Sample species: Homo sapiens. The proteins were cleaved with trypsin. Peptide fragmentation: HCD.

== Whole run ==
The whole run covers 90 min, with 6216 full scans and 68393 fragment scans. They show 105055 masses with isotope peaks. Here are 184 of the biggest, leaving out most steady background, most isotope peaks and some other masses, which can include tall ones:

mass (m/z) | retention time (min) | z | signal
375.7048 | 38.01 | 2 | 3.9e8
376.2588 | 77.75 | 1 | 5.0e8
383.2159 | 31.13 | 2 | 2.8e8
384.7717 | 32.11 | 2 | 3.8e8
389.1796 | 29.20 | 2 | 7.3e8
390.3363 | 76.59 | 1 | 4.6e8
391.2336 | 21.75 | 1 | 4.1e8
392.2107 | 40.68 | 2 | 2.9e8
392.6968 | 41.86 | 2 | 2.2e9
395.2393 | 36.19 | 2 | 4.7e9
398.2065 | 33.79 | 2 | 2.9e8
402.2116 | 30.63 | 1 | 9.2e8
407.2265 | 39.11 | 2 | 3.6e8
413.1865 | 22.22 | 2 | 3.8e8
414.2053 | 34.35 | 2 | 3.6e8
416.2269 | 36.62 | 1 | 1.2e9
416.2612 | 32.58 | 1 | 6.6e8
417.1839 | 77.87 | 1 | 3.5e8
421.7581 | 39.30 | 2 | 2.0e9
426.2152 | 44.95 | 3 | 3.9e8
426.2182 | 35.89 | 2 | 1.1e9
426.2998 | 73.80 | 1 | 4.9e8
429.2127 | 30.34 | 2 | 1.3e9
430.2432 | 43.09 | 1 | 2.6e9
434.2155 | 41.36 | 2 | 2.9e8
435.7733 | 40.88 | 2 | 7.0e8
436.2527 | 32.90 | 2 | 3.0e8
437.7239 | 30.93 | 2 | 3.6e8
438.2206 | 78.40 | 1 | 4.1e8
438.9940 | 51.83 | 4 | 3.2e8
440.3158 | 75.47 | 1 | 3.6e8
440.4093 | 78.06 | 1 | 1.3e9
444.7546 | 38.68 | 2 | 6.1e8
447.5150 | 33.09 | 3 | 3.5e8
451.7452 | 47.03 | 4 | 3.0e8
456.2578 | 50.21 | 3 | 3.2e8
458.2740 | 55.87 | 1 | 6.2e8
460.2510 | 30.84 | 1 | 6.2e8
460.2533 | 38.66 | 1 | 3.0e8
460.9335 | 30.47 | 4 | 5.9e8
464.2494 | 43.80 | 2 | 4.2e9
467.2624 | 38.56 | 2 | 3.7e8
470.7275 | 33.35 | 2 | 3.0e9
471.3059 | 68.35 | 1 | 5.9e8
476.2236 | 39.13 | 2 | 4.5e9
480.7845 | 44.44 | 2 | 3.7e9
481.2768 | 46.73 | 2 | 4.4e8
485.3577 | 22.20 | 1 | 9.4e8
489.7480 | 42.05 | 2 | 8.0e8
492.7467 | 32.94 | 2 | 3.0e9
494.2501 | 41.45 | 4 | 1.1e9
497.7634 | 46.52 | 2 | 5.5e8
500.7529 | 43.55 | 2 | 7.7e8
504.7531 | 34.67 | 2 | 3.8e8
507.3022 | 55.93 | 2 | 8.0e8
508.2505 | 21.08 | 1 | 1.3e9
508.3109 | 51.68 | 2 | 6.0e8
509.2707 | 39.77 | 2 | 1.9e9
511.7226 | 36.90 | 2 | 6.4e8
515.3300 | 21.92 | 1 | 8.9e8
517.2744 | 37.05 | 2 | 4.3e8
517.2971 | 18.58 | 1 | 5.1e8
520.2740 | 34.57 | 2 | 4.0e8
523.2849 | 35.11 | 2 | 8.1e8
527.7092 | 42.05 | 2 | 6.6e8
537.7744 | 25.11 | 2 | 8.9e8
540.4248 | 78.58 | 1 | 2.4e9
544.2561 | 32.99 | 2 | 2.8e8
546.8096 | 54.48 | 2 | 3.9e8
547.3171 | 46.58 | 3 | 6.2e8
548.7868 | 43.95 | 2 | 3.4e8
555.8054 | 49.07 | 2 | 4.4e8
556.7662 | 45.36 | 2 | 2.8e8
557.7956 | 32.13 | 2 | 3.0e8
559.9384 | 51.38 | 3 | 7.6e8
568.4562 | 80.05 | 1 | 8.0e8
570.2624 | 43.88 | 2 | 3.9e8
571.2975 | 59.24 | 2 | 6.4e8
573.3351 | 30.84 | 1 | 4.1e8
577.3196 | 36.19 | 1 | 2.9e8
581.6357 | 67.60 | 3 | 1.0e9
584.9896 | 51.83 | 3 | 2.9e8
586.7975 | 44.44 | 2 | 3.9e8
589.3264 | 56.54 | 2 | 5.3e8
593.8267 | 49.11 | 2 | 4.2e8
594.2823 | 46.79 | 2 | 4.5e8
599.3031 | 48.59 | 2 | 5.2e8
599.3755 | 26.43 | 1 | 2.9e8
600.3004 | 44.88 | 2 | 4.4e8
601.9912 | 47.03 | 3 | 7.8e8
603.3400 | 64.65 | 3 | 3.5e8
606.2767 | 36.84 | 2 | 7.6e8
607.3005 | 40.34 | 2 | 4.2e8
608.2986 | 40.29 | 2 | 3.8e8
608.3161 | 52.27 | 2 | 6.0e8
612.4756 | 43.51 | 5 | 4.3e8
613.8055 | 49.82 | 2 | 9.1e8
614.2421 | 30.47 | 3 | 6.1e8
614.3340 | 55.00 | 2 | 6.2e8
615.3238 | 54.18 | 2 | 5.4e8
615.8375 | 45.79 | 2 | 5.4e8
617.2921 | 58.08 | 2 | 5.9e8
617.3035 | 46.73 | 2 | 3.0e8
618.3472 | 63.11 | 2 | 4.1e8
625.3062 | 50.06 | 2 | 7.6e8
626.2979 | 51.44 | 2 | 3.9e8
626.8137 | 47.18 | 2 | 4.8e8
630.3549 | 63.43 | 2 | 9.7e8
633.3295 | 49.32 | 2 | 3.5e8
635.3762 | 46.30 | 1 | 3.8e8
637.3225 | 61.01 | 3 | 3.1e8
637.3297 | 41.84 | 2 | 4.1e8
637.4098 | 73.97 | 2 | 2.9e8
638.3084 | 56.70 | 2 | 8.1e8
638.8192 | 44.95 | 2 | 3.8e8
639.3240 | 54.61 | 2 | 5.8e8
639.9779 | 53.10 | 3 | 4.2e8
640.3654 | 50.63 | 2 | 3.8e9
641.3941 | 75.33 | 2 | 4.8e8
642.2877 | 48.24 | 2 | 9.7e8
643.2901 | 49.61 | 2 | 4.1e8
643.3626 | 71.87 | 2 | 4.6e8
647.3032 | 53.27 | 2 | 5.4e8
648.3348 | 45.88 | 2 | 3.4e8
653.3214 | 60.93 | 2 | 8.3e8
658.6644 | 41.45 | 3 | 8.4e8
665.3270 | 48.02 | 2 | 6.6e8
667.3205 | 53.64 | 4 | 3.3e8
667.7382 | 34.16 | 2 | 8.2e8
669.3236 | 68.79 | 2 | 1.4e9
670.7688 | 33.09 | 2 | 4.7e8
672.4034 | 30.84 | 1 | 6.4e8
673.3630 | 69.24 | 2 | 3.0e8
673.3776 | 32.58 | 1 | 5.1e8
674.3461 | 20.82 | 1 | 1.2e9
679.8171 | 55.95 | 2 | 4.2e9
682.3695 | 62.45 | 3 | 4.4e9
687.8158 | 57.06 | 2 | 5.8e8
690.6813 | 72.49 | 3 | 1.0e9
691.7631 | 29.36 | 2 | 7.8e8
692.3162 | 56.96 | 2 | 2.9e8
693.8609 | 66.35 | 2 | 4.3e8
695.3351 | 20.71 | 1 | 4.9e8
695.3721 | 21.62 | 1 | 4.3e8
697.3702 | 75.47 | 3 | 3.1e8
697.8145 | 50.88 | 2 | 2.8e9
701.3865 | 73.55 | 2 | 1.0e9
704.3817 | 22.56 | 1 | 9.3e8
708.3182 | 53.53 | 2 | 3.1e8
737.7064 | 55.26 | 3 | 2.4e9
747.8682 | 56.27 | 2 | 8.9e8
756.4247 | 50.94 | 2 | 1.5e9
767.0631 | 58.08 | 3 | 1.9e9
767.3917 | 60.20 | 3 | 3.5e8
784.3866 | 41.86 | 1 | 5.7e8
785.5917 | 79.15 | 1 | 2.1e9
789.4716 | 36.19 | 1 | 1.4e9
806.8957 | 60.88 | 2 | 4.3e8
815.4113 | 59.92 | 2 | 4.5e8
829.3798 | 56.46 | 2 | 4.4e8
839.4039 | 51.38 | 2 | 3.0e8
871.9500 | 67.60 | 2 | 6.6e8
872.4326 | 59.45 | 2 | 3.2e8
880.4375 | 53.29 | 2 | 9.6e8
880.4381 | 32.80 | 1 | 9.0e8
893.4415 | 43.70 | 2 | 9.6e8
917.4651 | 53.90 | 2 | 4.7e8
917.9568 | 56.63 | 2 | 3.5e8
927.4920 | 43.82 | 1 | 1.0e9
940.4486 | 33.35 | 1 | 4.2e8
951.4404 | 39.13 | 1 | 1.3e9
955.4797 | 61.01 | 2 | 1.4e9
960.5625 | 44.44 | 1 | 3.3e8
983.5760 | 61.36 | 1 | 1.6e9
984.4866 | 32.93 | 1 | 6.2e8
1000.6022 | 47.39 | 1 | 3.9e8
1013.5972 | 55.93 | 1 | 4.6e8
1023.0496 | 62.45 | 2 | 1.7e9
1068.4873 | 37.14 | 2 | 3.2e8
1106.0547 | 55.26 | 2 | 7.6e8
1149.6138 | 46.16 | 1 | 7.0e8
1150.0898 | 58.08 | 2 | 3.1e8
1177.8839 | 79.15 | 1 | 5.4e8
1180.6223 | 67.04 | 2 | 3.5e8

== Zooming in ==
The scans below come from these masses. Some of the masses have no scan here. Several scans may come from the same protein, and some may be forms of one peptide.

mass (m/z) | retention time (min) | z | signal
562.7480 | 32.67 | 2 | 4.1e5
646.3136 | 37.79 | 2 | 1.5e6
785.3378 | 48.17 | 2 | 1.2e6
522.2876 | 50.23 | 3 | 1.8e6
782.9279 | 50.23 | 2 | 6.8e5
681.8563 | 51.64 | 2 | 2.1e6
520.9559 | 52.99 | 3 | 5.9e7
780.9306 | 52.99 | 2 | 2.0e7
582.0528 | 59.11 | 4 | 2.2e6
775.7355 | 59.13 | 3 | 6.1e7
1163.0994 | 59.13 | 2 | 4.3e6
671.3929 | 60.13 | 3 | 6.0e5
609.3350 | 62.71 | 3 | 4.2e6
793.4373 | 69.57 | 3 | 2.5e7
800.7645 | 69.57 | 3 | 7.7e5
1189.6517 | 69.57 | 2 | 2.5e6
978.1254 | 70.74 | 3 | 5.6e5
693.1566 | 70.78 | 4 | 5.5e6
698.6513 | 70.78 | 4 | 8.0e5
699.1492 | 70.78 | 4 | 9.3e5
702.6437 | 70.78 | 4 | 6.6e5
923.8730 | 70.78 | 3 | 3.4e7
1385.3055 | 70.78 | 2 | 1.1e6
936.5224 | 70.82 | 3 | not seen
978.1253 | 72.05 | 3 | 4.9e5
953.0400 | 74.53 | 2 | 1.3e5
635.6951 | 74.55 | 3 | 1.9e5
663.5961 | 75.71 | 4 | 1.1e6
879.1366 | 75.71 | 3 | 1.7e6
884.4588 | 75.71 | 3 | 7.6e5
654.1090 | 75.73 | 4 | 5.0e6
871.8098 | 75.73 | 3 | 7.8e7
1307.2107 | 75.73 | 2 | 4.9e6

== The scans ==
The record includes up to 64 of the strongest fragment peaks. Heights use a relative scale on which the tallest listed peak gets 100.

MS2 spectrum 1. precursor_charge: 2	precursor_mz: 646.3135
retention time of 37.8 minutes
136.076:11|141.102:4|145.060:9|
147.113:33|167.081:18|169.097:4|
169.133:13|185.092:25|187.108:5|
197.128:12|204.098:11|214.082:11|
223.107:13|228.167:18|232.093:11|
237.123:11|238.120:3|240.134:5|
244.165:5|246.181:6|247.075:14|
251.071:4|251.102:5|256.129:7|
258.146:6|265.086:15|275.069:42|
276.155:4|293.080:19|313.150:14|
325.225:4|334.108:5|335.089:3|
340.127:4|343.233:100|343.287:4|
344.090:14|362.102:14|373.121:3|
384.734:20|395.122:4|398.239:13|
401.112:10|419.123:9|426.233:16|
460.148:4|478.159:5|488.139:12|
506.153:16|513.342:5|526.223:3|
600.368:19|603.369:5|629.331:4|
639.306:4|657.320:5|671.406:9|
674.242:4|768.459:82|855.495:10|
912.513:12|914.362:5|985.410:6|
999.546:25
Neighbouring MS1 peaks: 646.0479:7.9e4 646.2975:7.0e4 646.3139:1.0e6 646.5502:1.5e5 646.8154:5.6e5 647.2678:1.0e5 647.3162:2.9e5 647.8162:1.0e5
Peak identities: 147.113 y1, 246.181 y2, 343.233 y3, 513.342 y5, 600.368 y6, 671.406 y7, 768.459 y8, 384.734 y8²⁺, 855.495 y9, 912.513 y10, 999.546 y11, 293.080 b2, 325.225 y3-H2O, 275.069 b2-H2O, 362.102 b3-H2O, 419.123 b4-H2O, 506.153 b5-H2O, 674.242 b7-H2O, 265.086 a2, 141.102 internal-PA-CO, 145.060 internal-SG, 167.081 internal-SP-H2O, 169.097 internal-PA, 169.133 internal-PV-CO, 185.092 internal-SP, 197.128 internal-PV, 214.082 internal-SGS-H2O, 232.093 internal-SGS, 238.120 internal-SPA-H2O, 240.134 internal-SGI-H2O, 251.071 internal-M(diox)S, 256.129 internal-SPA, 258.146 internal-SGI, 313.150 internal-GSPA, 395.122 internal-M(diox)SGS, 426.233 internal-PASGI
First choice: EM(diox)SGSPASGIPVK
Match probability: 0.90

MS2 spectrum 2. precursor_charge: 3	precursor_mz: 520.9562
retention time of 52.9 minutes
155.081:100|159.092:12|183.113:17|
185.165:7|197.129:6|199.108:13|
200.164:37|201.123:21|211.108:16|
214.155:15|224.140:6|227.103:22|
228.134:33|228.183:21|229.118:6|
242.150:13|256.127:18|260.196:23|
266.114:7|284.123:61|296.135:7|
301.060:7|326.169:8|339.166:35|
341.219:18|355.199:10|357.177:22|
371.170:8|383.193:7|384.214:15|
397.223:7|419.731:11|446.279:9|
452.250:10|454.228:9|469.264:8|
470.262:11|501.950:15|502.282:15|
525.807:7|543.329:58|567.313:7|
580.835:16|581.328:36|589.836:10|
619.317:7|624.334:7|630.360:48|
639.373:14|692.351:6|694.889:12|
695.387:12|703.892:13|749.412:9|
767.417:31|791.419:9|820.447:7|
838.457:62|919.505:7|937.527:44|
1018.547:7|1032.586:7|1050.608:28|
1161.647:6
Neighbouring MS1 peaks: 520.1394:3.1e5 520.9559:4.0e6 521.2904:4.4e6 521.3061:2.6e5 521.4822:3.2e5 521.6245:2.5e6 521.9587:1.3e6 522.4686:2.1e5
Peak identities: 260.196 y2, 446.279 y3, 543.329 y4, 630.360 y5, 767.417 y6, 384.214 y6²⁺, 838.457 y7, 419.731 y7²⁺, 937.527 y8, 469.264 y8²⁺, 1050.608 y9, 525.807 y9²⁺, 589.836 y10²⁺, 639.373 y11²⁺, 703.892 y12²⁺, 501.950 y13³⁺, 155.081 b2, 284.123 b3, 383.193 b4, 624.334 b6, 749.412 y6-H2O, 820.447 y7-H2O, 919.505 y8-H2O, 1161.647 y10-NH3, 580.835 y10-H2O²⁺, 581.328 y10-NH3²⁺, 694.889 y12-H2O²⁺, 266.114 b3-H2O, 256.127 a3, 355.199 a4, 199.108 internal-PE-CO, 201.123 internal-EV-CO, 211.108 internal-EV-H2O, 214.155 internal-QL-CO, 227.103 internal-PE, 228.134 internal-VQ, 229.118 internal-EV, 242.150 internal-QL, 296.135 internal-AHS, 326.169 internal-PEV, 339.166 internal-EVQ-H2O, 341.219 internal-VQL, 357.177 internal-EVQ, 371.170 internal-SPW, 397.223 internal-PWL, 454.228 internal-PEVQ, 470.262 internal-EVQL, 567.313 internal-PEVQL, 159.092 imm(W), 502.282 y13³⁺+i, 695.387 y12-H2O²⁺+i
First choice: GPEVQLVAHSPWLK
Match probability: 0.99

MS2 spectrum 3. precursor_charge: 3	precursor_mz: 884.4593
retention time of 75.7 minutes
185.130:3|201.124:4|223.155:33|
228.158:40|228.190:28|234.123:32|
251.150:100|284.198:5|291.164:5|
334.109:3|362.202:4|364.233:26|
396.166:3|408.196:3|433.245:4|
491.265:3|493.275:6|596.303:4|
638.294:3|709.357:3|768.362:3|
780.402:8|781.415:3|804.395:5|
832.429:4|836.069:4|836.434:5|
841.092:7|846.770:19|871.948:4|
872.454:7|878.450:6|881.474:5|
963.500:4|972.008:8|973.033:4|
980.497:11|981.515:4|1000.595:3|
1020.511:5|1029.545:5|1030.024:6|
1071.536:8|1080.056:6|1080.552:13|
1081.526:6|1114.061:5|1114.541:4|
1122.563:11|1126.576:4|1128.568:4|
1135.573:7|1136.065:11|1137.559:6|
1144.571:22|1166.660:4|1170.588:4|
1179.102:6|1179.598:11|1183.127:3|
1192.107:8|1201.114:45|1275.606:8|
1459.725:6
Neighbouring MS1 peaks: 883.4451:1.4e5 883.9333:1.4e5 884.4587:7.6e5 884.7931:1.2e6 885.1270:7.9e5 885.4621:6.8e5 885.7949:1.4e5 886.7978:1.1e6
Peak identities: 291.164 y3, 362.202 y4, 433.245 y5, 596.303 y6, 881.474 y9, 1275.606 y13, 638.294 y13²⁺, 1459.725 y15, 836.434 y17²⁺, 871.948 y18²⁺, 1029.545 y21²⁺, 1080.056 y22²⁺, 1144.571 y23²⁺, 1201.114 y24²⁺, 846.770 y25³⁺, 251.150 b2, 364.233 b3, 493.275 b4, 709.357 b6, 980.497 b9, 972.008 b19²⁺, 963.500 y20-NH3²⁺, 1020.511 y21-H2O²⁺, 1071.536 y22-NH3²⁺, 1135.573 y23-H2O²⁺, 1136.065 y23-NH3²⁺, 1192.107 y24-H2O²⁺, 223.155 a2, 878.450 p-H2O³⁺, 185.130 internal-LA, 201.124 internal-SL, 284.198 internal-ALV, 872.454 y18²⁺+i, 1080.552 y22²⁺+i
First choice: LHLETDSLALVALGALDTALYAAGSK + a calcium ion in place of two protons (+37.947 Da) (site open)
Match probability: 0.90

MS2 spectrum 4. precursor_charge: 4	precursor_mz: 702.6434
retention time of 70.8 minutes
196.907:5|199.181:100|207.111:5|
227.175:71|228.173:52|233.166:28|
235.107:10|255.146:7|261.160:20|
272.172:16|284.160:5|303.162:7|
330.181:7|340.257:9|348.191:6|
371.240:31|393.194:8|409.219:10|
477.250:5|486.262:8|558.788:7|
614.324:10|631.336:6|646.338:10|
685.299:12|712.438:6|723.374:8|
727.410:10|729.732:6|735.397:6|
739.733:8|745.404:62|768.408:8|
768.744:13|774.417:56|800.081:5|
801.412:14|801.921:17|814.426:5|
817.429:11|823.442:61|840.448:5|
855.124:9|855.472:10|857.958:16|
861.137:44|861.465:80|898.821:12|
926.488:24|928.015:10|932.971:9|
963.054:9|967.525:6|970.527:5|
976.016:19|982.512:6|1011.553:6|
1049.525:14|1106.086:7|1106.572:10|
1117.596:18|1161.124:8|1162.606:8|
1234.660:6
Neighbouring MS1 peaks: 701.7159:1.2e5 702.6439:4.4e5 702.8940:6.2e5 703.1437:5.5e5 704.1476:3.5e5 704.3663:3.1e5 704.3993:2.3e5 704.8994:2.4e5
Peak identities: nothing assigned
First choice: no confident match

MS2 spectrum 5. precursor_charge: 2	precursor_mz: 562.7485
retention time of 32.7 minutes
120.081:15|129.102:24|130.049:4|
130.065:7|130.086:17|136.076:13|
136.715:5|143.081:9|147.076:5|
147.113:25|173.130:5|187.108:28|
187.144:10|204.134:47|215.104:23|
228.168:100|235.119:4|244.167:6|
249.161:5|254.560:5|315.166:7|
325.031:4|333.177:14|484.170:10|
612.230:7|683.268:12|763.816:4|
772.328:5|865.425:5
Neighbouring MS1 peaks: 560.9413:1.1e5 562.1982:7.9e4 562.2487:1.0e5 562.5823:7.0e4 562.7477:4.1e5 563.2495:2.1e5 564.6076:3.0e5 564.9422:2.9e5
Peak identities: 147.113 y1, 204.134 y2, 333.177 y3, 484.170 y4, 612.230 y6, 683.268 y7, 215.104 b2, 129.102 y1-H2O, 130.086 y1-NH3, 315.166 y3-H2O, 187.108 a2
First choice: VDVQAGAC(triox)EGK
Match probability: 0.90

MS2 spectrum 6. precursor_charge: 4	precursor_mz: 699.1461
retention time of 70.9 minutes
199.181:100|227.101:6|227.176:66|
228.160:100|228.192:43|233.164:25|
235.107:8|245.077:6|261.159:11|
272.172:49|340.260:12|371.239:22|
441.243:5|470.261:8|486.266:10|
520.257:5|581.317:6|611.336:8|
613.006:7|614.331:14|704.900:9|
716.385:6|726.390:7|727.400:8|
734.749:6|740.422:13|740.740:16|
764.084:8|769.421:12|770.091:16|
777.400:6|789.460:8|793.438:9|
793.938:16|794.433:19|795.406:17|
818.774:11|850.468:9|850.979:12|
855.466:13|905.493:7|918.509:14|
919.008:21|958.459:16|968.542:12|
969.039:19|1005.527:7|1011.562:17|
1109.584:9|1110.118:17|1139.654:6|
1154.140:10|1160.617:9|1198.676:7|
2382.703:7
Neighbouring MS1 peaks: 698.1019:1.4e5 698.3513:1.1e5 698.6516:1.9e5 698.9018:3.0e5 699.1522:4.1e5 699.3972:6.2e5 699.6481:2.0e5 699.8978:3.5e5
Peak identities: nothing assigned
First choice: unknown

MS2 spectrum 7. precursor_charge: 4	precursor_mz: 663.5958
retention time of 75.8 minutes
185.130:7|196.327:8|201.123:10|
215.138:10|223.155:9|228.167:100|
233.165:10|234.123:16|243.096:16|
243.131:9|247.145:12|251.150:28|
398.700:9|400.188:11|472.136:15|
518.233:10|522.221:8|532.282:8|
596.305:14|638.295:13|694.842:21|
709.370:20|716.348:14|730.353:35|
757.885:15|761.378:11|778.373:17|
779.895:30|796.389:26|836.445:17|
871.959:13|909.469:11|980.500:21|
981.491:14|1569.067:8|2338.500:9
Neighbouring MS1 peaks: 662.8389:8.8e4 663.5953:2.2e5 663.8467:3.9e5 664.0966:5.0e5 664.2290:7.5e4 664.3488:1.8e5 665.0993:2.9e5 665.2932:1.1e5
Peak identities: 596.305 y6, 638.295 y13²⁺, 694.842 y14²⁺, 730.353 y15²⁺, 779.895 y16²⁺, 836.445 y17²⁺, 871.959 y18²⁺, 251.150 b2, 247.145 b4²⁺, 796.389 b7, 398.700 b7²⁺, 909.469 b8, 980.500 b9, 778.373 b7-H2O, 223.155 a2, 185.130 internal-LA, 201.123 internal-SL
First choice: LHLETDSLALVALGALDTALYAAGSK and a calcium ion in place of two protons (+37.947 Da), position not fixed by the fragments
Match probability: 0.40
Runners-up: anything else, 0.60

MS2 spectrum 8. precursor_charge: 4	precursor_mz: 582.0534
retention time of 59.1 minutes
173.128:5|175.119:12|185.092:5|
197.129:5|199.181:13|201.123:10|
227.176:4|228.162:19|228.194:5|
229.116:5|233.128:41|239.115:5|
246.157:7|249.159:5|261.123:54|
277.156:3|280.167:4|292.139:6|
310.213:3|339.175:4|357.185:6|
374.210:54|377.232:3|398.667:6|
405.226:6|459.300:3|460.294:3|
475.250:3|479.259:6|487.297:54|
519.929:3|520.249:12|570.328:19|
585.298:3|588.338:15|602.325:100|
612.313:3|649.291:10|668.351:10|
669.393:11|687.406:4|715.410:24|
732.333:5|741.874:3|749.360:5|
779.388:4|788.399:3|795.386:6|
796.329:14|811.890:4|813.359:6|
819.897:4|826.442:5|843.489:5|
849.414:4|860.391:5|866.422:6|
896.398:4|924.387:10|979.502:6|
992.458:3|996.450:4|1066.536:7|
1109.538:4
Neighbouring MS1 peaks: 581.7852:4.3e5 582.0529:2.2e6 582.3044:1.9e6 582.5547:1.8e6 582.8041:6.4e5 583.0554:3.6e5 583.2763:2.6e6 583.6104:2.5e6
Peak identities: 175.119 y1, 246.157 y2, 602.325 y5, 715.410 y6, 819.897 y14²⁺, 261.123 b2, 374.210 b3, 487.297 b4, 588.338 b5, 687.406 b6, 668.351 b12²⁺, 741.874 b13²⁺, 357.185 y3-NH3, 585.298 y5-NH3, 826.442 y7-NH3, 570.328 b5-H2O, 669.393 b6-H2O, 233.128 a2, 173.128 internal-TV-CO, 197.129 internal-VP, 199.181 internal-IL-CO, 201.123 internal-TV, 227.176 internal-IL, 229.116 internal-LD, 249.159 internal-YI-CO, 277.156 internal-YI, 292.139 internal-PGH, 405.226 internal-PGHL, 520.249 internal-PGHLD, 649.291 internal-PGHLDE
First choice: PYILTVPGHLDEM(ox)QLDIQAR
Match probability: 0.85
Runners-up: PYILTVP(ox)GHLDEMQLDIQAR, 0.15

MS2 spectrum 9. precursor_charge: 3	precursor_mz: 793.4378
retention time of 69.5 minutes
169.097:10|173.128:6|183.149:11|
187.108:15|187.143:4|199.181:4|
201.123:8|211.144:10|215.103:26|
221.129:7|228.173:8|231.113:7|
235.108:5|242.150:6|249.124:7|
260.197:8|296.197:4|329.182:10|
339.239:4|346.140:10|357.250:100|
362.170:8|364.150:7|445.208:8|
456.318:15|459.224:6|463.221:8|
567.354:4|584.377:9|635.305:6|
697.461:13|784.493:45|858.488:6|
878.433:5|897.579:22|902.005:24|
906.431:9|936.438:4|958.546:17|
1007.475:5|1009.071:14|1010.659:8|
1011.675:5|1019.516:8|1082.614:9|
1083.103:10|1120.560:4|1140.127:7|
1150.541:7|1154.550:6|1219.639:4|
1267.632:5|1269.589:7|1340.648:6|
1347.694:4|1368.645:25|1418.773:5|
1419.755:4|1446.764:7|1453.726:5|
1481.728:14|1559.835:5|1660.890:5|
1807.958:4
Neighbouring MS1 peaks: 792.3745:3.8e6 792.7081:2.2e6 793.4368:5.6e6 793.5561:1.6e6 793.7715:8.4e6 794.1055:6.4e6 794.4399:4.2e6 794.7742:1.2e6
Peak identities: 260.197 y2, 357.250 y3, 456.318 y4, 584.377 y5, 697.461 y6, 784.493 y7, 897.579 y8, 1010.659 y9, 858.488 y15²⁺, 902.005 y16²⁺, 958.546 y17²⁺, 1009.071 y18²⁺, 1082.614 y19²⁺, 1140.127 y20²⁺, 215.103 b2, 362.170 b3, 463.221 b4, 1150.541 b10, 1368.645 b12, 1481.728 b13, 339.239 y3-H2O, 567.354 y5-NH3, 445.208 b4-H2O, 187.108 a2, 1340.648 a12, 1453.726 a13, 173.128 internal-LS-CO, 183.149 internal-PL-CO, 201.123 internal-LS, 211.144 internal-PL, 221.129 internal-FT-CO, 231.113 internal-FT-H2O, 242.150 internal-LQ, 249.124 internal-FT, 329.182 internal-SLQ, 346.140 internal-DFT-H2O, 364.150 internal-DFT
First choice: VDFTLSSERDFALLSLQVPLK
Match probability: 0.99

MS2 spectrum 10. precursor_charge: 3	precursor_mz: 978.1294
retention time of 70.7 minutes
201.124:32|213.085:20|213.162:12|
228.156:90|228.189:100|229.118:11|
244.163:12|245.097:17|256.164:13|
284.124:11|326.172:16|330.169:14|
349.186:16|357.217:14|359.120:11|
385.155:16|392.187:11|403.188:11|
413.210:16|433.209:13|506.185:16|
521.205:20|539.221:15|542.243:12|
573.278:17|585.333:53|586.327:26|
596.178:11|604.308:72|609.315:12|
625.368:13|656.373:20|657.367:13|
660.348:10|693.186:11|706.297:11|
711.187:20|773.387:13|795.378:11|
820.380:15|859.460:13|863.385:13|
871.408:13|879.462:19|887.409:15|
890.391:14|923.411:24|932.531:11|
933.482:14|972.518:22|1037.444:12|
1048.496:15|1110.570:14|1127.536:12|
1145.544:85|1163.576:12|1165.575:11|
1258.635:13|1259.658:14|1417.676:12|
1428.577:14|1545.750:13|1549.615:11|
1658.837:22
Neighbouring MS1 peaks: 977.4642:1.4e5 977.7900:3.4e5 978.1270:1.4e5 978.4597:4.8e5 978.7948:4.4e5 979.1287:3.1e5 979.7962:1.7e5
Peak identities: 349.186 y2, 604.308 y5, 820.380 y7, 933.482 y8, 1048.496 y9, 1145.544 y10, 573.278 y10²⁺, 1258.635 y11, 229.118 b2, 392.187 b3, 539.221 b4, 923.411 b8, 1428.577 b12, 433.209 y3-NH3, 1127.536 y10-H2O, 521.205 b4-H2O, 201.124 a2, 284.124 internal-EPG, 326.172 internal-IPD, 359.120 internal-QDD, 506.185 internal-FQDD, 542.243 internal-PDISE
First choice: EVYM(ox)PSSIFQDDFVIPDISEPGTW(ox)K
Match probability: 0.60
Runners-up: EVYM(ox)PSSIFQDDFVIPDISEP(ox)GTWK, 0.15; anything else, 0.25

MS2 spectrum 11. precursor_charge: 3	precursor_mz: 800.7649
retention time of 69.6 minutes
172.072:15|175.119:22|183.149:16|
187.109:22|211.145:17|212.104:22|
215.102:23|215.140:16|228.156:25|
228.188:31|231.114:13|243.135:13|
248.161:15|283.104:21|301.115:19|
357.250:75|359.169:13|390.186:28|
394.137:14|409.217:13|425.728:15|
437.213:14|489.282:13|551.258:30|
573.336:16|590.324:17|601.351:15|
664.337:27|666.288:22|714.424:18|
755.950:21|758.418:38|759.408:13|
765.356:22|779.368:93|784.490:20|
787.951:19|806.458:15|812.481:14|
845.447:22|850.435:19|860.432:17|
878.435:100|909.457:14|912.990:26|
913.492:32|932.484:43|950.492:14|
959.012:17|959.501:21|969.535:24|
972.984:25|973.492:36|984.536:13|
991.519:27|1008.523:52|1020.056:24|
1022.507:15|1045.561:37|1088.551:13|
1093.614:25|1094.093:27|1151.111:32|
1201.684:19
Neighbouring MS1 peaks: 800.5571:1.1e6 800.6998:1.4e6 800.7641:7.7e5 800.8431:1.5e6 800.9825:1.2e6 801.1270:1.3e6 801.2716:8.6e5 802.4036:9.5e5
Peak identities: 357.250 y3, 784.490 y7, 912.990 y16²⁺, 969.535 y17²⁺, 1020.056 y18²⁺, 1151.111 y20²⁺, 215.102 b2, 972.984 b17²⁺, 1022.507 b18²⁺, 187.109 a2, 913.492 y16²⁺+i, 973.492 b17²⁺+i
First choice: VDFTLSSERDFALLSLQVPLK + a sodium ion in place of a proton (+21.982 Da) (site open)
Match probability: 0.40
Runners-up: anything else, 0.60

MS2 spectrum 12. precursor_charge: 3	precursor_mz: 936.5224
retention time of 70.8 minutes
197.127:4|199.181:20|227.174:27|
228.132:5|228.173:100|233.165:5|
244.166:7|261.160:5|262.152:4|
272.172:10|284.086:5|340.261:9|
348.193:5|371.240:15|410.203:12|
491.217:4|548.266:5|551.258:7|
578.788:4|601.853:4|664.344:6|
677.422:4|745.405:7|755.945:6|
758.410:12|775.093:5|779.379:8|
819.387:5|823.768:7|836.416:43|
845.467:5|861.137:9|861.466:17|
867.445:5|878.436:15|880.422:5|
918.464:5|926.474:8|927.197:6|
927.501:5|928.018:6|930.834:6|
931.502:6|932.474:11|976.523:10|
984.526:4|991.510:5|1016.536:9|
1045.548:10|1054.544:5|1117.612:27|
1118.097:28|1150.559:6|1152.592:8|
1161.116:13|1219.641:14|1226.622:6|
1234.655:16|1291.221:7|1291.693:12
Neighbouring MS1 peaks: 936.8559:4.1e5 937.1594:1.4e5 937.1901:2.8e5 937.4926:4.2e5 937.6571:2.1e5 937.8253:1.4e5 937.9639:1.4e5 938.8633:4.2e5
Peak identities: 272.172 y2, 371.240 y3, 1117.612 y21²⁺, 1161.116 y22²⁺, 1234.655 y23²⁺, 861.137 y24³⁺, 227.174 b2, 340.261 b3, 1152.592 y22-NH3²⁺, 199.181 a2, 930.834 p-NH3³⁺, 348.193 internal-LFS, 861.466 y24³⁺+i
First choice: LLLFSPSVVHLGVPLSVGVQLQDVPR with a calcium ion in place of two protons (+37.947 Da) (unlocalised)
Match probability: 0.40
Runners-up: anything else, 0.60

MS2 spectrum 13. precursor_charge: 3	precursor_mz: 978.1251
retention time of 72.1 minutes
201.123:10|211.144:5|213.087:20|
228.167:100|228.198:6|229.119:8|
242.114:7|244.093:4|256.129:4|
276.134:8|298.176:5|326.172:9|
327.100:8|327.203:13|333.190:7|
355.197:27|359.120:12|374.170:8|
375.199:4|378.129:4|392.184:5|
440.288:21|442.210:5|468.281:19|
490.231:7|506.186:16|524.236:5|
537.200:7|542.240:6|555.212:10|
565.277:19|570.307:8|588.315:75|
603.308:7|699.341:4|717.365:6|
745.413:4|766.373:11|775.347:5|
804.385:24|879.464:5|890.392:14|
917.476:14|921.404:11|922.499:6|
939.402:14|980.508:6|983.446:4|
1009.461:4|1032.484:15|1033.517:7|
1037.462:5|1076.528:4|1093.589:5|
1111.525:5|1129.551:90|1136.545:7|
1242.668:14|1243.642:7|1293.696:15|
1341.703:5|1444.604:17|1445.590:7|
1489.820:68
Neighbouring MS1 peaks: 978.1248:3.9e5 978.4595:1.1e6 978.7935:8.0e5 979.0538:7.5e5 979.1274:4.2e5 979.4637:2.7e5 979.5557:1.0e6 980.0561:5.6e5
Peak identities: 333.190 y2, 588.315 y5, 717.365 y6, 804.385 y7, 917.476 y8, 1032.484 y9, 1129.551 y10, 565.277 y10²⁺, 1341.703 y12, 229.119 b2, 392.184 b3, 555.212 b4, 939.402 b8, 1444.604 b12, 570.307 y5-H2O, 699.341 y6-H2O, 1111.525 y10-H2O, 374.170 b3-H2O, 537.200 b4-H2O, 921.404 b8-H2O, 201.123 a2, 211.144 internal-IP, 213.087 internal-PD, 244.093 internal-QD, 256.129 internal-PGT, 276.134 internal-FQ, 326.172 internal-IPD, 327.100 internal-YM(diox), 359.120 internal-QDD, 378.129 internal-DDF, 442.210 internal-PGTW, 506.186 internal-FQDD
First choice: EVYM(diox)PSSIFQDDFVIPDISEPGTWK
Match probability: 0.90

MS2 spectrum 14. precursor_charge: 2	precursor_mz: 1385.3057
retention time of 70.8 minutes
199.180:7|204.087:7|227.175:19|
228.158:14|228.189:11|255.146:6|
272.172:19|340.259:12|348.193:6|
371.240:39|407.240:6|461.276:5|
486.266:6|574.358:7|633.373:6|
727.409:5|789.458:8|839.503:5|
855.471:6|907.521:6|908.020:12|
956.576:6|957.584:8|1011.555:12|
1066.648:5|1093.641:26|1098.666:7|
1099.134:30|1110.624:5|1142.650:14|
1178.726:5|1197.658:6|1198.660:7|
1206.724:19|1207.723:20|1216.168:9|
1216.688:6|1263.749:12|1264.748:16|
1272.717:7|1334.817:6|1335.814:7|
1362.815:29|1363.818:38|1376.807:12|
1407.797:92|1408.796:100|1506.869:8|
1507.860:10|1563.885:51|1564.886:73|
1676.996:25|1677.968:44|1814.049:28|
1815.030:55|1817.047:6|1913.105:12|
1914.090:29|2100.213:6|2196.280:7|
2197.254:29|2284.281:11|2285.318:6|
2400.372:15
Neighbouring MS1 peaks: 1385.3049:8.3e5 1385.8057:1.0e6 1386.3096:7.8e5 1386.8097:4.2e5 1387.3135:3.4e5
Peak identities: 272.172 y2, 371.240 y3, 486.266 y4, 727.409 y6, 855.471 y7, 1011.555 y9, 1110.624 y10, 1197.658 y11, 1407.797 y13, 1506.869 y14, 1563.885 y15, 1814.049 y17, 907.521 y17²⁺, 1913.105 y18, 2196.280 y21, 227.175 b2, 340.259 b3, 574.358 b5, 956.576 b9, 1093.641 b10, 1206.724 b11, 1263.749 b12, 1362.815 b13, 255.146 y2-NH3, 839.503 b8-H2O, 199.180 a2, 1178.726 a11, 1334.817 a13, 1376.807 p-NH3²⁺, 348.193 internal-LFS, 407.240 internal-VHLG, 461.276 internal-LLFS, 633.373 internal-PSVVHL, 908.020 y17²⁺+i, 1198.660 y11+i, 1207.723 b11+i, 1264.748 b12+i, 1335.814 a13+i, 1363.818 b13+i, 1408.796 y13+i, 1507.860 y14+i, 1564.886 y15+i
First choice: LLLFSPSVVHLGVPLSVGVQLQDVPR
Match probability: 0.99

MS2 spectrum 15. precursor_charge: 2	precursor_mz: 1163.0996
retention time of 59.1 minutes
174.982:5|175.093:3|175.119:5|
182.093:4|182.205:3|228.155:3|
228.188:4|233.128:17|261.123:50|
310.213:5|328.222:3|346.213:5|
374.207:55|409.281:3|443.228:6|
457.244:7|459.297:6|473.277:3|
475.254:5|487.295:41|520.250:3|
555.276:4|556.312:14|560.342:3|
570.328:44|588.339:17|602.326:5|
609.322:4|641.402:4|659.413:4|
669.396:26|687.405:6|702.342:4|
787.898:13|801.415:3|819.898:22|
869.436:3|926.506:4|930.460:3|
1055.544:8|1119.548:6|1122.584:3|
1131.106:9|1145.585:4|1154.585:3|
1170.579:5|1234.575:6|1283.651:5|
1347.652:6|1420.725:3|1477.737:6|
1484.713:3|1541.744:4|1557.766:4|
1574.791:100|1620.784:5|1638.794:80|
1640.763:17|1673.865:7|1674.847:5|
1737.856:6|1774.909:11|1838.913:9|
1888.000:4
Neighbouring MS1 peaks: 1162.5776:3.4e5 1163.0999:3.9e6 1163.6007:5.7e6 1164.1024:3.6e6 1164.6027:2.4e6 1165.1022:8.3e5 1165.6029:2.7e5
The same neutral mass as scan 8, in a different charge state and at about the same time. Shared peaks include that scan's b2, b3, b4, b5, b6, y1, y5 and y14²⁺.
Peak identities: 175.119 y1, 602.326 y5, 1119.548 y9, 1234.575 y10, 1347.652 y11, 1484.713 y12, 1541.744 y13, 1638.794 y14, 819.898 y14²⁺, 1737.856 y15, 869.436 y15²⁺, 261.123 b2, 374.207 b3, 487.295 b4, 588.339 b5, 687.405 b6, 1838.913 b16, 926.506 y8-CH4SO, 1055.544 y9-CH4SO, 1170.579 y10-CH4SO, 1283.651 y11-CH4SO, 1420.725 y12-CH4SO, 1477.737 y13-CH4SO, 1574.791 y14-CH4SO, 1620.784 y14-H2O, 787.898 y14-CH4SO²⁺, 1673.865 y15-CH4SO, 1774.909 y16-CH4SO, 1888.000 y17-CH4SO, 570.328 b5-H2O, 669.396 b6-H2O, 233.128 a2, 346.213 a3, 459.297 a4, 560.342 a5, 659.413 a6, 1131.106 p-CH4SO²⁺, 1154.585 p-NH3²⁺, 310.213 internal-ILT-H2O, 328.222 internal-ILT, 520.250 internal-PGHLD
First choice: PYILTVPGHLDEM(ox)QLDIQAR
Match probability: 0.95

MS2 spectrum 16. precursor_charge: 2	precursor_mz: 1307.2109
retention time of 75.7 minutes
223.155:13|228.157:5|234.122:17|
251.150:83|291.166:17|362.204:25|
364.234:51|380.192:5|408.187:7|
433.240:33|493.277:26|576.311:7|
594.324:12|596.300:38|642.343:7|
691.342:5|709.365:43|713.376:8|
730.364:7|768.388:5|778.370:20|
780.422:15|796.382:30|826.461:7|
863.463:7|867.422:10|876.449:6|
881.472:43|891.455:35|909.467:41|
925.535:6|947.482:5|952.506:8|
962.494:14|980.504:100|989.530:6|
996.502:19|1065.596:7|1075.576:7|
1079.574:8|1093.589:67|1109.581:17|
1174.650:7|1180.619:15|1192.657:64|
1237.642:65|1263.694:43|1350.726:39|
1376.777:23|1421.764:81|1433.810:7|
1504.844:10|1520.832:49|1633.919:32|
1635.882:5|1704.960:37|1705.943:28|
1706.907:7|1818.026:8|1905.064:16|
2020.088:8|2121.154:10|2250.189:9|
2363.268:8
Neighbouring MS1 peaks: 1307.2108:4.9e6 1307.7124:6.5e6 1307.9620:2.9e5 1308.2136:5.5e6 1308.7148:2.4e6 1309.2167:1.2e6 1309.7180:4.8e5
Compared with scan 3, this peptide measures about 37.95 Da lighter. The peaks in common include that scan's b3, b4, b9, y3, y4, y5, y6 and y9. Moved by the same mass: scan 3's y13 to 1237.642, y15 to 1421.764.
Peak identities: 291.166 y3, 362.204 y4, 433.240 y5, 596.300 y6, 780.422 y8, 881.472 y9, 996.502 y10, 1109.581 y11, 1180.619 y12, 1237.642 y13, 1350.726 y14, 1421.764 y15, 1520.832 y16, 1633.919 y17, 1704.960 y18, 1818.026 y19, 2020.088 y21, 2121.154 y22, 2250.189 y23, 2363.268 y24, 251.150 b2, 364.234 b3, 493.277 b4, 594.324 b5, 796.382 b7, 909.467 b8, 980.504 b9, 1093.589 b10, 1192.657 b11, 1263.694 b12, 1376.777 b13, 1433.810 b14, 1504.844 b15, 863.463 y9-H2O, 576.311 b5-H2O, 691.342 b6-H2O, 778.370 b7-H2O, 891.455 b8-H2O, 962.494 b9-H2O, 1075.576 b10-H2O, 1174.650 b11-H2O, 223.155 a2, 768.388 a7, 952.506 a9, 1065.596 a10, 380.192 internal-HLE
First choice: LHLETDSLALVALGALDTALYAAGSK
Match probability: 0.99

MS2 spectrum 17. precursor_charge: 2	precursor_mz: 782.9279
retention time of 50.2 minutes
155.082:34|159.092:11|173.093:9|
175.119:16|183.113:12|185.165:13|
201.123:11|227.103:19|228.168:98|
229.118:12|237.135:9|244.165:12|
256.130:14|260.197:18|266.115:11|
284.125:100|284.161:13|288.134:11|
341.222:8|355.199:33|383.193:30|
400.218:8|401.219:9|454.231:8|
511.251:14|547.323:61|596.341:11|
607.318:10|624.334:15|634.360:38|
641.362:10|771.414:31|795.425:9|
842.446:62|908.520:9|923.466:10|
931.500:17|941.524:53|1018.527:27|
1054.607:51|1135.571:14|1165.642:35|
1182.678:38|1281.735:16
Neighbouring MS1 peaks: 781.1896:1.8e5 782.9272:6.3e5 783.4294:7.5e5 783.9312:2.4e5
Relative to scan 2, the neutral mass is about 3.99 Da heavier. The peaks in common include that scan's b2, b3, b4, b6 and y2. Shifted by that mass: that scan's y4 to 547.323, y5 to 634.360, y6 to 771.414, y7 to 842.446, y8 to 941.524.
Peak identities: 260.197 y2, 547.323 y4, 634.360 y5, 771.414 y6, 842.446 y7, 941.524 y8, 1054.607 y9, 1182.678 y10, 1281.735 y11, 641.362 y11²⁺, 155.082 b2, 284.125 b3, 383.193 b4, 511.251 b5, 624.334 b6, 931.500 b9, 1018.527 b10, 1165.642 y10-NH3, 266.115 b3-H2O, 607.318 b6-NH3, 256.130 a3, 355.199 a4, 596.341 a6, 201.123 internal-EV-CO, 227.103 internal-PE, 229.118 internal-EV, 288.134 internal-PW(kyn), 401.219 internal-PW(kyn)L, 454.231 internal-PEVQ, 159.092 imm(W)
First choice: GPEVQLVAHSPW(kyn)LK
Match probability: 0.90

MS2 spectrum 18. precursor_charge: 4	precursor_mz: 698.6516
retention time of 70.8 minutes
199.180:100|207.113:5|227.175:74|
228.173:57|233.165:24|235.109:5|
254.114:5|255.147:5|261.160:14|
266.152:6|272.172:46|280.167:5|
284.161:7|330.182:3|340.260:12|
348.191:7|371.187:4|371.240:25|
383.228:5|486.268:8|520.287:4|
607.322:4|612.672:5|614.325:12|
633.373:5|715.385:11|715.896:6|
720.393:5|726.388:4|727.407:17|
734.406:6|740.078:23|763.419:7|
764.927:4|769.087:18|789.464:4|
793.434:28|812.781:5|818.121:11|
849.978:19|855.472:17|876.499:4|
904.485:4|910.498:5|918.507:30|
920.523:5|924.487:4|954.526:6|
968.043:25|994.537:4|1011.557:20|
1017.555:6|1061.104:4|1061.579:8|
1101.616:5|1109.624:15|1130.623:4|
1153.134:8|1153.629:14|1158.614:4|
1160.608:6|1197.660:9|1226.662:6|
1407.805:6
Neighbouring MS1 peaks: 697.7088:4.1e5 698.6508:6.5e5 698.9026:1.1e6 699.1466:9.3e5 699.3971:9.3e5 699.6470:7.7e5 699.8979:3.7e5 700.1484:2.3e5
Peak identities: nothing assigned
First choice: no confident match

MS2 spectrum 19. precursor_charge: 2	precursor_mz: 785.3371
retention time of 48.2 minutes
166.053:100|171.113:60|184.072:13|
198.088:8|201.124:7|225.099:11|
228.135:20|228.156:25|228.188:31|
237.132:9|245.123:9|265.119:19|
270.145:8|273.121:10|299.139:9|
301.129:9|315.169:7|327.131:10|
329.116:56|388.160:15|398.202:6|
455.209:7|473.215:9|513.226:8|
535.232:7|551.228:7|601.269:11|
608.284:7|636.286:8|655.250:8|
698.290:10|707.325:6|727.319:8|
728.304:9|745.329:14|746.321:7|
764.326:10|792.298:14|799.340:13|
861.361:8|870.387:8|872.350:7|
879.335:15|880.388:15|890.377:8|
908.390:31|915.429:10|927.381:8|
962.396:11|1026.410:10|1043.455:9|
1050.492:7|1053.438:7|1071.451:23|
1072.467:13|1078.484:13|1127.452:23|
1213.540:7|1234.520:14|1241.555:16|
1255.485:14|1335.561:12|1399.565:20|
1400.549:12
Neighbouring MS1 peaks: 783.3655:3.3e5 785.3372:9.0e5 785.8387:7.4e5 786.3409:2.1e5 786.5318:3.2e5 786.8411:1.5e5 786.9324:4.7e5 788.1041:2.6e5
Peak identities: 166.053 y1, 329.116 y2, 655.250 y4, 792.298 y5, 879.335 y6, 1026.410 y7, 1127.452 y8, 1255.485 y10, 1399.565 y12, 171.113 b2, 228.135 b3, 315.169 b4, 915.429 b10, 1078.484 b11, 1241.555 b12, 265.119 y2-CH4SO, 728.304 y5-CH4SO, 962.396 y7-CH4SO, 1335.561 y12-CH4SO, 1050.492 a11, 225.099 internal-SH, 273.121 internal-GSGA, 299.139 internal-YY-CO, 301.129 internal-HY, 327.131 internal-YY, 388.160 internal-SHY, 473.215 internal-TFSH, 535.232 internal-FSHY, 551.228 internal-SHYY
First choice: AVGSGATFSHYYYM(ox)
Match probability: 0.99

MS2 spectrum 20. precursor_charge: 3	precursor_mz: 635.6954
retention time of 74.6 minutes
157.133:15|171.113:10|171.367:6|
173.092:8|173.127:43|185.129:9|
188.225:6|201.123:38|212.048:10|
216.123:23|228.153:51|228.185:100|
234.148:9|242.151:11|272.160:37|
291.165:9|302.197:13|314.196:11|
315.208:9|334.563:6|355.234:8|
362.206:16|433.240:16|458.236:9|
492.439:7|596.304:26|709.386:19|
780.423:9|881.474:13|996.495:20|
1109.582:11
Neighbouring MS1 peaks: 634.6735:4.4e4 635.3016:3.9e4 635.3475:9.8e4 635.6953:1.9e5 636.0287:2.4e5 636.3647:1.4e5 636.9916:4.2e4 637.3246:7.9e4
Against scan 16, the neutral mass is about 708.34 Da lighter. Recurring here: scan 16's y3, y4, y5, y6, y8, y9, y10 and y11. Shifted by that mass: that scan's b8 to 201.123 (b2 here), b9 to 272.160 (b3 here).
Peak identities: 234.148 y2, 291.165 y3, 362.206 y4, 433.240 y5, 596.304 y6, 709.386 y7, 780.423 y8, 881.474 y9, 996.495 y10, 1109.582 y11, 201.123 b2, 272.160 b3, 173.092 y4-NH3²⁺, 173.127 a2, 157.133 internal-LA-CO, 171.113 internal-VA, 185.129 internal-LA, 242.151 internal-ALG, 355.234 internal-ALVA
First choice: SLALVALGALDTALYAAGSK
Match probability: 0.99

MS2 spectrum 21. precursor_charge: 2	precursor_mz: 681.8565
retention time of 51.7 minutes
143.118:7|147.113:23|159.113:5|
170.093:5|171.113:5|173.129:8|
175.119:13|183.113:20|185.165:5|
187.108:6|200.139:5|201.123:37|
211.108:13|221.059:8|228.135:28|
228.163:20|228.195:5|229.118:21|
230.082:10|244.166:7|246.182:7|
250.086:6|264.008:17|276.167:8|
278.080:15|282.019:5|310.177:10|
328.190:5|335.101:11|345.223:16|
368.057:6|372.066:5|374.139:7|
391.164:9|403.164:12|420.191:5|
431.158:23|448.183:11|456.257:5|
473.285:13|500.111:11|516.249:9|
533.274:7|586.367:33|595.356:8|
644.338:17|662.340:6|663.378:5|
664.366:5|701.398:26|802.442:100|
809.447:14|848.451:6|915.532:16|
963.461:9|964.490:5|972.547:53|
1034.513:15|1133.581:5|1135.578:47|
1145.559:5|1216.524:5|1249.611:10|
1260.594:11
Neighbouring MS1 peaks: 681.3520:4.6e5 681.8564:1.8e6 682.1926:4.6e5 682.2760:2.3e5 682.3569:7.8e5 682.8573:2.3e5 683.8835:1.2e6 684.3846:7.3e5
Peak identities: 175.119 y1, 345.223 y3, 473.285 y4, 586.367 y5, 701.398 y6, 802.442 y7, 915.532 y8, 972.547 y9, 1135.578 y10, 1249.611 y11, 228.135 b2, 391.164 b3, 448.183 b4, 456.257 y4-NH3, 211.108 b2-NH3, 374.139 b3-NH3, 431.158 b4-NH3, 200.139 a2, 420.191 a4, 143.118 internal-GI-CO, 171.113 internal-GI, 201.123 internal-DL-CO, 221.059 internal-M(diox)G, 229.118 internal-DL, 250.086 internal-NM(diox)-CO, 278.080 internal-NM(diox), 335.101 internal-NM(diox)G
First choice: LNM(diox)GITDLQGLR
Match probability: 0.90

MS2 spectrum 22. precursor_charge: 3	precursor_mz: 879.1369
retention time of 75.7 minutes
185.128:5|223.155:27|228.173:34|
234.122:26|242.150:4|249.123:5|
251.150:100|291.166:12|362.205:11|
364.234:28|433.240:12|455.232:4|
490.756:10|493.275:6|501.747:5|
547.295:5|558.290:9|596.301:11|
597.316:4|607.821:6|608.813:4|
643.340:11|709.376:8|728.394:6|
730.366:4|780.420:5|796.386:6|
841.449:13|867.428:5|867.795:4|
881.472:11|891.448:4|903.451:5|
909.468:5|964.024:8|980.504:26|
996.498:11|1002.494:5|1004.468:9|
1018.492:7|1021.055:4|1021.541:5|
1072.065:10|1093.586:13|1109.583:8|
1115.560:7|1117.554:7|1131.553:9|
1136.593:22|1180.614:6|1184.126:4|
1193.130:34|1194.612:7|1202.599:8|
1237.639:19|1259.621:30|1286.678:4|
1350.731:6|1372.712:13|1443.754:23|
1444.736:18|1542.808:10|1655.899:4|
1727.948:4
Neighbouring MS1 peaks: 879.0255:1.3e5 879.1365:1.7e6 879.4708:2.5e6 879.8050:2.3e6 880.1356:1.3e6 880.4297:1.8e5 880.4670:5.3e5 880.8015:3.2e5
Peak identities: nothing assigned
First choice: unknown

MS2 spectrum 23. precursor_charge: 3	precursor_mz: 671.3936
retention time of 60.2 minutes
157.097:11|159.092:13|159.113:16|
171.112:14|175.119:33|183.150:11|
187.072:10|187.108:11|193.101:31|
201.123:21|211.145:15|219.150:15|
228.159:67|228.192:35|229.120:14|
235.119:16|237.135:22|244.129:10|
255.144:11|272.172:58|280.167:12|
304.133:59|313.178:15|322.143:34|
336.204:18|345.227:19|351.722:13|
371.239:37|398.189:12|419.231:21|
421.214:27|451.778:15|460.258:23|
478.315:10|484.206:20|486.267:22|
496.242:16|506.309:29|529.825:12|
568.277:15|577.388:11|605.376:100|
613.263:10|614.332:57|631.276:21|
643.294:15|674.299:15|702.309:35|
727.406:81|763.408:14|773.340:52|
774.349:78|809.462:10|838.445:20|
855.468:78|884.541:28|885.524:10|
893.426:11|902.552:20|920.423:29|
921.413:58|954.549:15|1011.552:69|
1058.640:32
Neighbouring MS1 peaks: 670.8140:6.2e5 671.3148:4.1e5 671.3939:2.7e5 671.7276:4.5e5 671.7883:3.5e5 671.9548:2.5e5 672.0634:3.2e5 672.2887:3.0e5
Against scan 14, the neutral mass is about 757.44 Da lighter. The peaks in common include that scan's y2, y3, y4, y6, y7 and y9. Moved by the same mass: scan 14's b10 to 336.204 (b3 here), b12 to 506.309 (b5 here), b13 to 605.376 (b6 here).
Peak identities: 175.119 y1, 272.172 y2, 371.239 y3, 486.267 y4, 614.332 y5, 727.406 y6, 855.468 y7, 954.549 y8, 1011.552 y9, 336.204 b3, 506.309 b5, 605.376 b6, 351.722 b7²⁺, 902.552 b9, 451.778 b9²⁺, 1058.640 b11, 529.825 b11²⁺, 255.144 y2-NH3, 838.445 y7-NH3, 419.231 y7-H2O²⁺, 884.541 b9-H2O, 478.315 a5, 157.097 internal-GV, 159.113 internal-SV-CO, 171.112 internal-LG, 183.150 internal-PL-CO, 187.108 internal-SV, 201.123 internal-LS, 211.145 internal-PL, 237.135 internal-VH, 244.129 internal-SVG
First choice: VVHLGVPLSVGVQLQDVPR
Match probability: 0.99

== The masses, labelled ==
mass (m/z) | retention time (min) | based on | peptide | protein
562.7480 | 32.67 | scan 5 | VDVQAGAC(triox)EGK | C4A (or a close relative)
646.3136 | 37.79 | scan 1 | EM(diox)SGSPASGIPVK | C4A (or a close relative)
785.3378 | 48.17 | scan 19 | AVGSGATFSHYYYM(ox) | C4A (or a close relative)
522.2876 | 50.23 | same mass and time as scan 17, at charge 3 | GPEVQLVAHSPW(kyn)LK | C4A (or a close relative)
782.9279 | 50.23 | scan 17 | GPEVQLVAHSPW(kyn)LK | C4A (or a close relative)
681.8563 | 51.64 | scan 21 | LNM(diox)GITDLQGLR | C4A (or a close relative)
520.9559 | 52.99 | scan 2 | GPEVQLVAHSPWLK | C4A (or a close relative)
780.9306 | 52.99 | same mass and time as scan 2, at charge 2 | GPEVQLVAHSPWLK | C4A (or a close relative)
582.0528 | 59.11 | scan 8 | PYILTVPGHLDEM(ox)QLDIQAR (site uncertain) | C4A (or a close relative)
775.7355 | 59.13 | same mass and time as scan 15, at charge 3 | PYILTVPGHLDEM(ox)QLDIQAR | C4A (or a close relative)
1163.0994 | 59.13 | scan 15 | PYILTVPGHLDEM(ox)QLDIQAR | C4A (or a close relative)
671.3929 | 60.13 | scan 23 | VVHLGVPLSVGVQLQDVPR | C4A (or a close relative)
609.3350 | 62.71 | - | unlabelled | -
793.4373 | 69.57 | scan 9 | VDFTLSSERDFALLSLQVPLK | C4A (or a close relative)
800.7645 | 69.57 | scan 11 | VDFTLSSERDFALLSLQVPLK and a sodium ion in place of a proton (+21.982 Da), position not fixed by the fragments (only a guess) | C4A (or a close relative), if the peptide is right
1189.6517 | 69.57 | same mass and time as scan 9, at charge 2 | VDFTLSSERDFALLSLQVPLK | C4A (or a close relative)
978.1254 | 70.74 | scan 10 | EVYM(ox)PSSIFQDDFVIPDISEPGTW(ox)K (uncertain) | C4A (or a close relative), if the peptide is right
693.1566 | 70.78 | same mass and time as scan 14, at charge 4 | LLLFSPSVVHLGVPLSVGVQLQDVPR | C4A (or a close relative)
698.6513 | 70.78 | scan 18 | unlabelled | -
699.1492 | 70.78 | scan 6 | unlabelled | -
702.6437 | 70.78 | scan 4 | unlabelled | -
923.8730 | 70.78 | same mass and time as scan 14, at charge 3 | LLLFSPSVVHLGVPLSVGVQLQDVPR | C4A (or a close relative)
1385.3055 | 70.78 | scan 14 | LLLFSPSVVHLGVPLSVGVQLQDVPR | C4A (or a close relative)
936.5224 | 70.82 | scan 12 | LLLFSPSVVHLGVPLSVGVQLQDVPR plus a calcium ion in place of two protons (+37.947 Da), site not determined (only a guess) | C4A (or a close relative), if the peptide is right
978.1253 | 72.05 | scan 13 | EVYM(diox)PSSIFQDDFVIPDISEPGTWK | C4A (or a close relative)
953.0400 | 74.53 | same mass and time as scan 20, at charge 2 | SLALVALGALDTALYAAGSK | C4A (or a close relative)
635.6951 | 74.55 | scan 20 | SLALVALGALDTALYAAGSK | C4A (or a close relative)
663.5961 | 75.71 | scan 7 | LHLETDSLALVALGALDTALYAAGSK and a calcium ion in place of two protons (+37.947 Da), position not fixed by the fragments (only a guess) | C4A (or a close relative), if the peptide is right
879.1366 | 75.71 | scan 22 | unlabelled | -
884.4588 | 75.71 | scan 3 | LHLETDSLALVALGALDTALYAAGSK plus a calcium ion in place of two protons (+37.947 Da), site not determined | C4A (or a close relative)
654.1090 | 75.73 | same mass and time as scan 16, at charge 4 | LHLETDSLALVALGALDTALYAAGSK | C4A (or a close relative)
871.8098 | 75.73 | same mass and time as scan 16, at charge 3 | LHLETDSLALVALGALDTALYAAGSK | C4A (or a close relative)
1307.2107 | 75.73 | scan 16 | LHLETDSLALVALGALDTALYAAGSK | C4A (or a close relative)

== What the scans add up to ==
- Scans 1, 2, 3, 5, 8, 9, 13, 14, 15, 16, 17, 19, 20, 21 and 23: 12 peptides of Complement C4-A (C4A, P0C0L4). These scans cover residues 23-48, 72-92, 105-118, 190-214, 250-269, 326-337, 392-404, 495-508, 560-570 and 589-614 of its 1744 residues. Each could also come from a close relative. Scans 7, 10, 11 and 12 may belong here too.